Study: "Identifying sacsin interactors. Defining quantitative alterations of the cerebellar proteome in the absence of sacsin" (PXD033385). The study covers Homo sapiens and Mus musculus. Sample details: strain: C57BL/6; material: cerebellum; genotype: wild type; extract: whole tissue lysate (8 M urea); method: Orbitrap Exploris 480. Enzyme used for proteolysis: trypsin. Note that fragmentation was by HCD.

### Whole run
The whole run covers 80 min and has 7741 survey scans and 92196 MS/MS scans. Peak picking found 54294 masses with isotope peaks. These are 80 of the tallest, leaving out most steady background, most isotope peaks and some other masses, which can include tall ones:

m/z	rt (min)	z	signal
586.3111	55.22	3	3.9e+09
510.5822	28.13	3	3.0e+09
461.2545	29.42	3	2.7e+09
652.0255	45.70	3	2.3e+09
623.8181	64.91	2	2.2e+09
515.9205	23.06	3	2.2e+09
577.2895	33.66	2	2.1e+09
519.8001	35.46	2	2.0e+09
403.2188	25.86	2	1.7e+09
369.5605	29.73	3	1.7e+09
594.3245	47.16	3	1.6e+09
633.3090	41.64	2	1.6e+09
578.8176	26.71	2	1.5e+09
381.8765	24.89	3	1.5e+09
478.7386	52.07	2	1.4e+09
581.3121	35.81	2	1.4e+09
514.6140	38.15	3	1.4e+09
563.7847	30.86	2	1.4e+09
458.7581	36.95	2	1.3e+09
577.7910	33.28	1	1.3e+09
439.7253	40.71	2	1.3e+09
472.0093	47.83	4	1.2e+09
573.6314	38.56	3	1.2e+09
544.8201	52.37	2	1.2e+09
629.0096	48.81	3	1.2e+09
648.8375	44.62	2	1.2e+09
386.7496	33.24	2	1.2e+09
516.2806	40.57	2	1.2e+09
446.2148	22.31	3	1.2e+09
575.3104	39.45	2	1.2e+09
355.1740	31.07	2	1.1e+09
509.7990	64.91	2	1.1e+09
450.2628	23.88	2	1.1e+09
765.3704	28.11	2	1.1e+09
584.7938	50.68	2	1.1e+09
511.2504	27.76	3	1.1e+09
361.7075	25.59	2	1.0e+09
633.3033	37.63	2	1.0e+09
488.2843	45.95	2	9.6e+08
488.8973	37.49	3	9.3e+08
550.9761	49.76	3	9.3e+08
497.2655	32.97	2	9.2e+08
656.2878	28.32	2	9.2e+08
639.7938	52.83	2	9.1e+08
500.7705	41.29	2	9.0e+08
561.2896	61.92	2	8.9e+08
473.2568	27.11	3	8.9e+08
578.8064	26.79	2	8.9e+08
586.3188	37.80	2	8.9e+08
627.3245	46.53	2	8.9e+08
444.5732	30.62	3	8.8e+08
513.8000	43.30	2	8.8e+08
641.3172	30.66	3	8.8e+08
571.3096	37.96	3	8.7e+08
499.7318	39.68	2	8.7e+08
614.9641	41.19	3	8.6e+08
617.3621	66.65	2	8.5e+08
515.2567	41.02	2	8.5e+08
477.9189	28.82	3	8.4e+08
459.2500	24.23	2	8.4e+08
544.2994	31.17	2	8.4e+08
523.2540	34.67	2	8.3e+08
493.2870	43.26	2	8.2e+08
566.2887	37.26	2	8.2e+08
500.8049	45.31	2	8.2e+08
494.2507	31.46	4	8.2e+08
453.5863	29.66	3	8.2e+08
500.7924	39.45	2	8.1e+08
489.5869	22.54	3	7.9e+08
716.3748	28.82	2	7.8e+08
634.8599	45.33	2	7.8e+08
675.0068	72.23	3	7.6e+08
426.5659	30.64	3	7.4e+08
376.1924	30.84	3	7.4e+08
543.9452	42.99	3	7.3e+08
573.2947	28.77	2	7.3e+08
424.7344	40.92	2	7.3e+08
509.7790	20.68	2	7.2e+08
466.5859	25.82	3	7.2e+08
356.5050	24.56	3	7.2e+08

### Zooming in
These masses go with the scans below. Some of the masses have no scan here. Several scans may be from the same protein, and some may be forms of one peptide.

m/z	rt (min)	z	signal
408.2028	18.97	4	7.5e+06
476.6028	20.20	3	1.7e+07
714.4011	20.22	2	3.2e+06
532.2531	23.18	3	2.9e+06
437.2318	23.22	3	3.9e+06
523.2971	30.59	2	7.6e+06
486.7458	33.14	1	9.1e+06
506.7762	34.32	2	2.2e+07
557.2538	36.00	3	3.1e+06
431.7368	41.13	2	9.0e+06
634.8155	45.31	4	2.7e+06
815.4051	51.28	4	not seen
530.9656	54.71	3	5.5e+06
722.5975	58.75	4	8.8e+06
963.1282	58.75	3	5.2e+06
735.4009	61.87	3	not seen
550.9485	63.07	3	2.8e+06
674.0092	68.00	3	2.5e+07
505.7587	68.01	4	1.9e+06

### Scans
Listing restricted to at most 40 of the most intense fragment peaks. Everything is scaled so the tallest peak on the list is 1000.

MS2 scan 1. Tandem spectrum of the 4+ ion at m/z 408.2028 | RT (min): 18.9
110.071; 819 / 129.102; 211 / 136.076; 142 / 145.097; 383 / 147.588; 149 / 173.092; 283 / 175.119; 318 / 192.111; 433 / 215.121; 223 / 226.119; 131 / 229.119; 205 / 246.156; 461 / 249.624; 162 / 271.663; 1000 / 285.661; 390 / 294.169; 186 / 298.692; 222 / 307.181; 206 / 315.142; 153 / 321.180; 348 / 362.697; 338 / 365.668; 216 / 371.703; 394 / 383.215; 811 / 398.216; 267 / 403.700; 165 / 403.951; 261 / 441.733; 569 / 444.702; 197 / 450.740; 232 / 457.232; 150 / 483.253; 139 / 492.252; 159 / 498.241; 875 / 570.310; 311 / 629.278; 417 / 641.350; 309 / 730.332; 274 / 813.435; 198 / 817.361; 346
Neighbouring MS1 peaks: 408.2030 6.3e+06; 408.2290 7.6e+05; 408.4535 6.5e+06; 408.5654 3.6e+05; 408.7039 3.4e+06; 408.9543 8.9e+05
Identified fragments: none made
Possible sequences: not identified

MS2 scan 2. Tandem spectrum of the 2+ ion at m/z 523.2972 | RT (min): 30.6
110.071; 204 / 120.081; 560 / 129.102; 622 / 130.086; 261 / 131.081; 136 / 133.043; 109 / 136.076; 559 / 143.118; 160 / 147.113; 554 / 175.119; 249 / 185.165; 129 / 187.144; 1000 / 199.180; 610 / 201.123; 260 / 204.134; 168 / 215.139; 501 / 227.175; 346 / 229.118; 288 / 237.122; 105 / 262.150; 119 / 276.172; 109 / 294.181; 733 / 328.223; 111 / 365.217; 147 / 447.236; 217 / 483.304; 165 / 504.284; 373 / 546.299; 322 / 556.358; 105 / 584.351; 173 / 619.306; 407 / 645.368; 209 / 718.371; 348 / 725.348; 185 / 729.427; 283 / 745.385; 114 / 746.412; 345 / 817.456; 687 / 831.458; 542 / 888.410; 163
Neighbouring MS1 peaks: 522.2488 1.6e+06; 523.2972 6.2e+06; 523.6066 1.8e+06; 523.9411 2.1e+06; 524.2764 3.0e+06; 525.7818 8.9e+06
Identified fragments:
ion	m/z
y1-H2O	129.10
y1-NH3	130.09
y1	147.11
a2	187.14
y2	204.13
b2	215.14
b3	328.22
y7	619.31
y8	718.37
y9	831.46
Possible sequences: {"TILVGDSGVGK": "high"}

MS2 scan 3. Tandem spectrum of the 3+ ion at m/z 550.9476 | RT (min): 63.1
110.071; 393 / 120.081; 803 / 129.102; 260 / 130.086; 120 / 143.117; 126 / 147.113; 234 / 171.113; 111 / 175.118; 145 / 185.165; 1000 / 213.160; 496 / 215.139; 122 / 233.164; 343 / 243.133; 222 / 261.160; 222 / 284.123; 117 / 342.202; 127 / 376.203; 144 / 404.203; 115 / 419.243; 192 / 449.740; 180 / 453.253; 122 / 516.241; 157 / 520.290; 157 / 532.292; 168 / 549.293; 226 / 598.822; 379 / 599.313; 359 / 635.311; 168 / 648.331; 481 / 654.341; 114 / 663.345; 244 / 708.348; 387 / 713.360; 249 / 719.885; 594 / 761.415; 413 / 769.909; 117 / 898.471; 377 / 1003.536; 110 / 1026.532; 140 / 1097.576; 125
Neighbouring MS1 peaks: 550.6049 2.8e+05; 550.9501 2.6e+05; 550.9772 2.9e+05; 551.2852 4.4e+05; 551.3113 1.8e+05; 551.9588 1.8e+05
Identified fragments:
ion	m/z
imm F	120.08
y1	175.12
a2	233.16
b2	261.16
internal-PEG	284.12
y3	419.24
y4	520.29
y6	708.35
Possible sequences: {"FILPEGASQGMTPFR": "fairly high"}
Probably mixed in: LVLEVAQHLGESTVR (3+, m/z 550.98): b2 213.16, y6 648.33, y7 761.42, y8 898.47, y9 1026.53, y10 1097.58

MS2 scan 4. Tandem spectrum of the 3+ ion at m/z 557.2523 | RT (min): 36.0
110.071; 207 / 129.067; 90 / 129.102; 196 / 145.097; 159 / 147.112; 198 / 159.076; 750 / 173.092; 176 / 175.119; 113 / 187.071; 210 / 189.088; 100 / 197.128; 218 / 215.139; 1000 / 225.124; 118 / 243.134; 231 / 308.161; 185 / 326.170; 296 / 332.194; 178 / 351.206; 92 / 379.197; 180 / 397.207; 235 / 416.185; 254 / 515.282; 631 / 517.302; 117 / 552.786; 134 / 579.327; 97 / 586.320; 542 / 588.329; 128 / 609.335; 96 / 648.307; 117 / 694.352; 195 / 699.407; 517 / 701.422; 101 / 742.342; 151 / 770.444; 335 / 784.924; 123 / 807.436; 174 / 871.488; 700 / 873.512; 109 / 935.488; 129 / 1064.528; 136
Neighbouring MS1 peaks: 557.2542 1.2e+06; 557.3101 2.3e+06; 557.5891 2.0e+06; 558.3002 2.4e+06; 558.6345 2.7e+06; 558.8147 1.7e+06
Identified fragments:
ion	m/z
y1-H2O	129.10
y1	147.11
a2	159.08
b2	187.07
y4	579.33
y10^2+	648.31
y5	694.35
y12^2+	742.34
y6	807.44
y7	935.49
y8	1064.53
Possible sequences: {"DASTCQEQLDEFRK": "high"}

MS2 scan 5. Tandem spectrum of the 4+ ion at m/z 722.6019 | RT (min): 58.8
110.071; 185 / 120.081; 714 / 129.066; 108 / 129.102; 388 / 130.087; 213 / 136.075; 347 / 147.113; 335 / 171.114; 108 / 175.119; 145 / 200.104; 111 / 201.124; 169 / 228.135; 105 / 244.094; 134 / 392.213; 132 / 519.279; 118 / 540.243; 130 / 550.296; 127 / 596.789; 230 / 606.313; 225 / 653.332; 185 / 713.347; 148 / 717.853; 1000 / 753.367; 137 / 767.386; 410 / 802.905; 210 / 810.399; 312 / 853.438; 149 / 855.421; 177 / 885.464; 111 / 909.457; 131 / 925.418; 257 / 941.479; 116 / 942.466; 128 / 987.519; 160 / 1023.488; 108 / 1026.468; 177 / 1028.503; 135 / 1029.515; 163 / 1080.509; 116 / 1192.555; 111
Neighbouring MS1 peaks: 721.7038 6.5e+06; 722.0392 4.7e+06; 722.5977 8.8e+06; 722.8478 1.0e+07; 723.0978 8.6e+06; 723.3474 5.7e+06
Identified fragments:
ion	m/z
imm H	110.07
imm F	120.08
y1-H2O	129.10
y1-NH3	130.09
y1	147.11
internal-VA	171.11
internal-AQ	200.10
b2	244.09
y5	519.28
b9^2+	540.24
b10^2+	596.79
y6	606.31
b11^2+	653.33
b12^2+	717.85
y7	753.37
b13^2+	767.39
b14^2+	802.91
y8	810.40
y9	925.42
y10	1026.47
y20^2+	1080.51
b10	1192.56
Possible sequences: {"NENVDRHVDLLEVAQETDGFSGSDLK": "fairly high"}

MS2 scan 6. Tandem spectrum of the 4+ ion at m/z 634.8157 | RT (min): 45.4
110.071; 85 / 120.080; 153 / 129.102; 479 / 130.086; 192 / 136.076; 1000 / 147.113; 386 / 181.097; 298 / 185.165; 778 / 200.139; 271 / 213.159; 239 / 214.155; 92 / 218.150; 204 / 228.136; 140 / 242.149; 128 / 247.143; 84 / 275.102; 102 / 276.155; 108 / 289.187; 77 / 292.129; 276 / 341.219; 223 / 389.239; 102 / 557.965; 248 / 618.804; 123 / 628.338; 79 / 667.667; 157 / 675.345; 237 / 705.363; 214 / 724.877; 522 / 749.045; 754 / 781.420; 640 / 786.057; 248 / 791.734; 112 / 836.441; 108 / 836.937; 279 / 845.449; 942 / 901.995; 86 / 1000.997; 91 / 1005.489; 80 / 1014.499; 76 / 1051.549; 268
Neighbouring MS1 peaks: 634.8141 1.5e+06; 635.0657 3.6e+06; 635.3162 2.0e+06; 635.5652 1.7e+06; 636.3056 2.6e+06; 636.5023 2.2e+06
Identified fragments:
ion	m/z
imm H	110.07
imm F	120.08
y1-H2O	129.10
y1-NH3	130.09
imm Y	136.08
y1	147.11
y2-H2O	200.14
y2	218.15
b2-NH3	275.10
b2	292.13
y17^3+	667.67
y18^3+	705.36
y19^3+	749.05
y20^3+	791.73
b13^2+	836.94
y17^2+	1001.00
Possible sequences: {"YQMLAFVHRLPC(cam)REDDSVTAK": "fairly high"}

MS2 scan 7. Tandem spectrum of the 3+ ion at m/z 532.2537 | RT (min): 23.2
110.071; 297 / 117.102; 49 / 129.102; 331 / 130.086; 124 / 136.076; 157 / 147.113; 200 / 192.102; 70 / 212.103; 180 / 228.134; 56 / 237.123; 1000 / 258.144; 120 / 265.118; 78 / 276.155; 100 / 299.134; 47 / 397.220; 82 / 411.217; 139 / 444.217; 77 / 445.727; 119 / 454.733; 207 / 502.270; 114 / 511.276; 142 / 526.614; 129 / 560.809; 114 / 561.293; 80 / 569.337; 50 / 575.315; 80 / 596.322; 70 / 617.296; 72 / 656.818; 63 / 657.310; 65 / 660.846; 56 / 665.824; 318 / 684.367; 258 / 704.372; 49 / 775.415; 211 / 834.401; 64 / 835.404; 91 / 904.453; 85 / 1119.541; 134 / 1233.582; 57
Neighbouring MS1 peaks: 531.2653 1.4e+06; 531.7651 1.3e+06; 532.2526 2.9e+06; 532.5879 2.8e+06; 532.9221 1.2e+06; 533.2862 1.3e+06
Identified fragments:
ion	m/z
y1-H2O	129.10
y1-NH3	130.09
imm Y	136.08
y1	147.11
internal-PN	212.10
a2	237.12
b2	265.12
internal-PNS	299.13
y7-NH3^2+	444.22
y10^2+	617.30
y11-H2O^2+	656.82
y11-NH3^2+	657.31
y11^2+	665.82
y5	704.37
y6	775.42
y7	904.45
y9	1119.54
y10	1233.58
Possible sequences: {"TYPNSQEAENWKK": "high"}

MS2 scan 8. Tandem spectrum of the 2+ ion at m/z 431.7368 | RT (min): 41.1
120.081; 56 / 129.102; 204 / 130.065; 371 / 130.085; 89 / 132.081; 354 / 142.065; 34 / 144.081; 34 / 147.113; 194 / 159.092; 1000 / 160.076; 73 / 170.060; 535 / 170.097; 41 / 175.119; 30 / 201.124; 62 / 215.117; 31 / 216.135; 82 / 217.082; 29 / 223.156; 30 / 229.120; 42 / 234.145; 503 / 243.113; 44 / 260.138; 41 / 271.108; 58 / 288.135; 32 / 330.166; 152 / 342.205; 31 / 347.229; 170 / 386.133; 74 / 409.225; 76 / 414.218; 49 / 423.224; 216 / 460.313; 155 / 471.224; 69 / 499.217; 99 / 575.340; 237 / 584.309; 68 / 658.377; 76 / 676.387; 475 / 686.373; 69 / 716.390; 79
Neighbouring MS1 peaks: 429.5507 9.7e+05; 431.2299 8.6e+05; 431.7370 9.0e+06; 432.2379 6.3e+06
Identified fragments:
ion	m/z
y1-H2O	129.10
y1-NH3	130.09
y1	147.11
imm W	159.09
internal-LS	201.12
y2-H2O	216.14
internal-TD	217.08
internal-DL	229.12
y2	234.15
a2	260.14
b2	288.14
internal-TDL	330.17
internal-DLL	342.21
y3	347.23
precursor-NH3^2+	423.22
y4	460.31
y5	575.34
y6-H2O	658.38
y6	676.39
Possible sequences: {"WTDLLSK": "high"}

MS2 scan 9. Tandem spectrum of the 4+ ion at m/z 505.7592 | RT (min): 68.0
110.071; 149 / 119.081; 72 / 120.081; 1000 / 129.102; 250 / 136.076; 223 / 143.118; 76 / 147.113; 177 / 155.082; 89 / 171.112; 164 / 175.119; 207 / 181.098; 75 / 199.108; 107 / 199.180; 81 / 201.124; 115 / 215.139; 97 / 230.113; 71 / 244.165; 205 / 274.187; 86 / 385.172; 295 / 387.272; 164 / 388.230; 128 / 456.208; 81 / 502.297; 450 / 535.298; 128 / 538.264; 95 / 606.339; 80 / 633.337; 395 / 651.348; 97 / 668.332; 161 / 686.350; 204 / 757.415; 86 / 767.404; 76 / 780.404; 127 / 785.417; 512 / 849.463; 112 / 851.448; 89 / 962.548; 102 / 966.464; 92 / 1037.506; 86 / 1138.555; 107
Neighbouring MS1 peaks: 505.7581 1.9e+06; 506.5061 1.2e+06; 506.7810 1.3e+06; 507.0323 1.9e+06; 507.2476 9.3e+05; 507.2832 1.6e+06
Identified fragments:
ion	m/z
imm F	120.08
internal-PT-CO	171.11
y1	175.12
internal-PT-H2O	181.10
internal-PT	199.11
internal-TV	201.12
y2	274.19
internal-PTAD	385.17
y3	387.27
internal-PTADA	456.21
y4	502.30
y5	633.34
b6-H2O	668.33
b6	686.35
a7	757.42
b7-H2O	767.40
y6	780.40
b7	785.42
y7	851.45
y8	966.46
y9	1037.51
y10	1138.56
Possible sequences: {"EGRIETVPTADAFMDLVR": "high"}

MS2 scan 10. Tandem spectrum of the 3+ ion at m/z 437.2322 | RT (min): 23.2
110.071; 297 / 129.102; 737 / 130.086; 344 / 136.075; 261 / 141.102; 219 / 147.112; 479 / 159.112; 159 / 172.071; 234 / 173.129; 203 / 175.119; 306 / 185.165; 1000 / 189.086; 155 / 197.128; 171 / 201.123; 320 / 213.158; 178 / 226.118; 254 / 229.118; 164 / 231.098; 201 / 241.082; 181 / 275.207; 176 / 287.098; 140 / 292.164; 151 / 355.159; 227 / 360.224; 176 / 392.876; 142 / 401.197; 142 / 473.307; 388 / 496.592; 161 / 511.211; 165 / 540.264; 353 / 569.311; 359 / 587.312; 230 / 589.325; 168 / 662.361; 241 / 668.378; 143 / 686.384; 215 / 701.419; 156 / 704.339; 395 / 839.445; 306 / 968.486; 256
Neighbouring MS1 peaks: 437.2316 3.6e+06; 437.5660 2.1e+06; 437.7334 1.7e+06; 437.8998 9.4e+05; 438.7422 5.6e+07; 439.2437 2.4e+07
Identified fragments:
ion	m/z
y1-H2O	129.10
y1-NH3	130.09
imm Y	136.08
y1	147.11
a2	185.17
b2	213.16
y2	275.21
y9-H2O^2+	540.26
y4	569.31
y5	668.38
y7	839.45
y8	968.49
Possible sequences: {"LVEEGNVMYKK": "high"}
Probably mixed in: GNDIIAAAK (2+, m/z 436.74): b2 172.07, b3 287.10, y4 360.22, y5 473.31, y7 701.42

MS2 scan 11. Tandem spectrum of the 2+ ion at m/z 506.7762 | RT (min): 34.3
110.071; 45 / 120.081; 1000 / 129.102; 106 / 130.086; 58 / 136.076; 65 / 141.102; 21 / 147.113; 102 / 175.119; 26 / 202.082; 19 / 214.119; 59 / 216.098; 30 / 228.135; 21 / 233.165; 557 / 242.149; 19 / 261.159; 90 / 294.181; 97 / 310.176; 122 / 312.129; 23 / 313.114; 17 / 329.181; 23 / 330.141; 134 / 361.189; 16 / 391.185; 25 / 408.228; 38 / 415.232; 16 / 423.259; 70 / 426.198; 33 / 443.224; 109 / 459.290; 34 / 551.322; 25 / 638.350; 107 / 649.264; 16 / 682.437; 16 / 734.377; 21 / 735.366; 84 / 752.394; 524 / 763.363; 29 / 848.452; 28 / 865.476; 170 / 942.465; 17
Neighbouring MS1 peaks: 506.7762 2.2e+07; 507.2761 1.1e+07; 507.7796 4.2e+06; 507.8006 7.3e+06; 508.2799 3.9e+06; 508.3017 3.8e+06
Identified fragments:
ion	m/z
imm F	120.08
y1-H2O	129.10
y1-NH3	130.09
imm Y	136.08
y1	147.11
internal-NS	202.08
internal-SQ	216.10
internal-LN	228.14
a2	233.17
internal-QI	242.15
b2	261.16
y2	310.18
internal-NSQ-H2O	312.13
internal-SQI	329.18
internal-NSQ	330.14
y3	423.26
internal-LNSQ	443.22
y4	551.32
y5	638.35
y6-H2O	734.38
y6-NH3	735.37
y6	752.39
y7-NH3	848.45
y7	865.48
Possible sequences: {"FLNSQIYK": "high"}

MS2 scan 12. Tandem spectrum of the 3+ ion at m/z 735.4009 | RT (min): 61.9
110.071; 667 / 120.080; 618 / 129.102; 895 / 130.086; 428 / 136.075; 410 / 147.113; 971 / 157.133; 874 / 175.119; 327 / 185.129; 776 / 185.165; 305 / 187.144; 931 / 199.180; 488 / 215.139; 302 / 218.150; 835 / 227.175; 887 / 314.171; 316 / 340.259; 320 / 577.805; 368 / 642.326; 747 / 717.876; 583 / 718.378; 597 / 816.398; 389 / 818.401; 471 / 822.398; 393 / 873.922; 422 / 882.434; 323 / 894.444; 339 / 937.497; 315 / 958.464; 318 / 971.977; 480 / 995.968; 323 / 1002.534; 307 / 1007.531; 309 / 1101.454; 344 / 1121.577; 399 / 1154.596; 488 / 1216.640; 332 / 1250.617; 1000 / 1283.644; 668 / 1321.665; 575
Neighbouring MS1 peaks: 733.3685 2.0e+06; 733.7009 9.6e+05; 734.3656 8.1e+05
Identified fragments:
ion	m/z
y1-H2O	129.10
y1-NH3	130.09
y1	147.11
a2	199.18
b2	227.18
b3	340.26
y15^2+	818.40
y16-NH3^2+	873.92
y16^2+	882.43
y10	1216.64
Possible sequences: {"LLLVQTGSSSPC(cam)LDLSRLDK isolated at M+2": "fairly high"}

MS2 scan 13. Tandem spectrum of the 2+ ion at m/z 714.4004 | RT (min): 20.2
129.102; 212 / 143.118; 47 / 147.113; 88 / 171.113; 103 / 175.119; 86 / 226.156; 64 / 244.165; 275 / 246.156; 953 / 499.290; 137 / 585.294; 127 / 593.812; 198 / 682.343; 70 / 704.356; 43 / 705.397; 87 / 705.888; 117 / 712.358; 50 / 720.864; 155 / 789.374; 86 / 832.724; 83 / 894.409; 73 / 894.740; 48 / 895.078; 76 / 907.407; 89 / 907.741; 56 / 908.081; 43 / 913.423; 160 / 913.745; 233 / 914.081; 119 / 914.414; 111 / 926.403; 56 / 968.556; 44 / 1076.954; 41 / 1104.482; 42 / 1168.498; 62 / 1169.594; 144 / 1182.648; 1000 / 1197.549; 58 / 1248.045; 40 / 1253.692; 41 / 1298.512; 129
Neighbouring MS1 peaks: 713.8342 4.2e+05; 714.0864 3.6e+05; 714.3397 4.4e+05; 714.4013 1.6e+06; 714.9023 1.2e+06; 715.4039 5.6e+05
Identified fragments:
ion	m/z
y1	175.12
y2	246.16
y11-NH3^2+	585.29
y11^2+	593.81
precursor-H2O^2+	705.40
precursor-NH3^2+	705.89
b9	968.56
y11-NH3	1169.59
b11	1182.65
b12	1253.69
Possible sequences: {"KIPGRVSTEVDAR": "fairly high"}

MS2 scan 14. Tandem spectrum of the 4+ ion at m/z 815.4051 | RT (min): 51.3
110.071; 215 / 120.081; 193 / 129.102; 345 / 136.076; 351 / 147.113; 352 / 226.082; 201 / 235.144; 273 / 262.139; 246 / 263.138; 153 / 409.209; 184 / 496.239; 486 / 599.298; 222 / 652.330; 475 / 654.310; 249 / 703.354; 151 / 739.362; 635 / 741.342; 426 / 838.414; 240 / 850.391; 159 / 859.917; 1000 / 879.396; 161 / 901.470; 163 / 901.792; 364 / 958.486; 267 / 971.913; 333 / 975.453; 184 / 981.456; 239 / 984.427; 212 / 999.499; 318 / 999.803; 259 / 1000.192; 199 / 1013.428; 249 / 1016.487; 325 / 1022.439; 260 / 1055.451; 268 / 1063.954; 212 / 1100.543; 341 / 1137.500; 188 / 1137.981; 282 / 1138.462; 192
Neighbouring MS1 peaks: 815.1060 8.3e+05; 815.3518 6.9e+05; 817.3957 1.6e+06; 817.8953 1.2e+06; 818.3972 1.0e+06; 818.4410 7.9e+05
Identified fragments:
ion	m/z
imm F	120.08
y1-H2O	129.10
imm Y	136.08
y1	147.11
a2	235.14
b2	263.14
b11^2+	599.30
y7	703.35
y17^2+	859.92
y29^3+	999.50
y10	1016.49
b10	1100.54
Possible sequences: {"YVESPRVPGDPVMIPFGEGSKPSEPSATEAK": "low"}

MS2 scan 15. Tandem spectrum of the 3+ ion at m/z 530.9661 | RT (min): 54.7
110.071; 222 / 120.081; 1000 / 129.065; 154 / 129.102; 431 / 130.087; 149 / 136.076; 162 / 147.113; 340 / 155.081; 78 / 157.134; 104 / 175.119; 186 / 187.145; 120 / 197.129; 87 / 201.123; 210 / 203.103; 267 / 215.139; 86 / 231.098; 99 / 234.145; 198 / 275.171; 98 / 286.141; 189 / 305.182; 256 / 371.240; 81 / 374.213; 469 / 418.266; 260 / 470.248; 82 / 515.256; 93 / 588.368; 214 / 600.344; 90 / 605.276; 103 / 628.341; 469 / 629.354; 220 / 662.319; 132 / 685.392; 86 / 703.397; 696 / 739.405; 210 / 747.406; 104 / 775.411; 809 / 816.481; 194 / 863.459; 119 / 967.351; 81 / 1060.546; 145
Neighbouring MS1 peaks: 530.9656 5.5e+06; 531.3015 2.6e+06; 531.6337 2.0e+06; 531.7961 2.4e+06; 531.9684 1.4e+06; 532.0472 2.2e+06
Identified fragments:
ion	m/z
imm F	120.08
y1-H2O	129.10
y1-NH3	130.09
y1	147.11
a2	187.15
b2-H2O	197.13
y4-NH3^2+	201.12
b2	215.14
y2	234.15
internal-IDG	286.14
y3	305.18
b3	371.24
y4	418.27
internal-TRQE	515.26
y6	588.37
a5	600.34
b5	628.34
y7-H2O	685.39
y7	703.40
y13^2+	739.41
b6	775.41
y8	816.48
b9	1060.55
Possible sequences: {"ITRQEFIDGILASK": "high"}

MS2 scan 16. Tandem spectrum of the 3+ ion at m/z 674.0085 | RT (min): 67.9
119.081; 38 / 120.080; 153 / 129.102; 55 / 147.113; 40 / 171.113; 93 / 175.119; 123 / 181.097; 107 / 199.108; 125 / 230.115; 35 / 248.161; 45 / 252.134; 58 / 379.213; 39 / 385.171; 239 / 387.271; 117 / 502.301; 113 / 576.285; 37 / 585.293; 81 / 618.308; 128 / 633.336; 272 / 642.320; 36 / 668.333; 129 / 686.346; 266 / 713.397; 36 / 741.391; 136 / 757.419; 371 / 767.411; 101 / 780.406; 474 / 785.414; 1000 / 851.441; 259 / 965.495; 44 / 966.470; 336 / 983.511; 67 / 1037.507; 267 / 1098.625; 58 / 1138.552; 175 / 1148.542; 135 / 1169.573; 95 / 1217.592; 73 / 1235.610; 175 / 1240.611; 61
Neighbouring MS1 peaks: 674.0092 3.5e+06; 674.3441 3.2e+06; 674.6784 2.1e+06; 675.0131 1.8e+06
The same neutral mass as scan 9, in a different charge state and at about the same time. Shared peaks include that scan's y3, y4, y5, y6, y7, y8, y9 and y10.
Identified fragments:
ion	m/z
imm F	120.08
internal-PT-CO	171.11
y1	175.12
internal-PT-H2O	181.10
internal-PT	199.11
internal-PTAD	385.17
y3	387.27
y4	502.30
b11-H2O^2+	576.29
b5	585.29
y11^2+	618.31
y5	633.34
precursor-NH3^3+	668.33
b6	686.35
a7	757.42
b7-H2O	767.41
y6	780.41
b7	785.41
y7	851.44
b9-H2O	965.50
y8	966.47
b9	983.51
y9	1037.51
y10	1138.55
b11	1169.57
y11-H2O	1217.59
y11	1235.61
b12	1240.61
Possible sequences: {"EGRIETVPTADAFMDLVR": "high"}

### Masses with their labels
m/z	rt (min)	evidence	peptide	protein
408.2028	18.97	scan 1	unlabelled	-
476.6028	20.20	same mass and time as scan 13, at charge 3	KIPGRVSTEVDAR	Taldo1
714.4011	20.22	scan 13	KIPGRVSTEVDAR	Taldo1
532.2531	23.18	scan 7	TYPNSQEAENWKK	Macf1
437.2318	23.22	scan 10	LVEEGNVMYKK	Tanc1
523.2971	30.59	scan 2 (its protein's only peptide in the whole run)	TILVGDSGVGK	Rab37 (rests on one peptide)
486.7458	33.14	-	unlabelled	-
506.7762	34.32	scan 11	FLNSQIYK	Rgs17
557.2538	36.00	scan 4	DASTCQEQLDEFRK	Macf1
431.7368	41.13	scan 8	WTDLLSK	Macf1
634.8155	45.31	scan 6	YQMLAFVHRLPC(cam)REDDSVTAK	Git2
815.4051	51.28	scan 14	YVESPRVPGDPVMIPFGEGSKPSEPSATEAK (uncertain)	Tanc1, if the peptide is right
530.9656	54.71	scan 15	ITRQEFIDGILASK	Macf1
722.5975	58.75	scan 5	NENVDRHVDLLEVAQETDGFSGSDLK	Atad1
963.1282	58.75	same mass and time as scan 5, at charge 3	NENVDRHVDLLEVAQETDGFSGSDLK	Atad1
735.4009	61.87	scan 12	LLLVQTGSSSPC(cam)LDLSRLDK isolated at M+2	a variant or close relative of Pank4
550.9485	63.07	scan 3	FILPEGASQGMTPFR	Macf1
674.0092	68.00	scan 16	EGRIETVPTADAFMDLVR	Slc1a6
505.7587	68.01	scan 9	EGRIETVPTADAFMDLVR	Slc1a6

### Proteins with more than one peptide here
- Scans 3, 4, 7, 8 and 15: 5 peptides of Microtubule-actin cross-linking factor 1, isoforms 1/2/3/4 (Macf1, Q9QXZ0). These scans cover residues 4283-4296, 4499-4511, 5393-5399, 7021-7034 and 7168-7182 of its 7354 residues.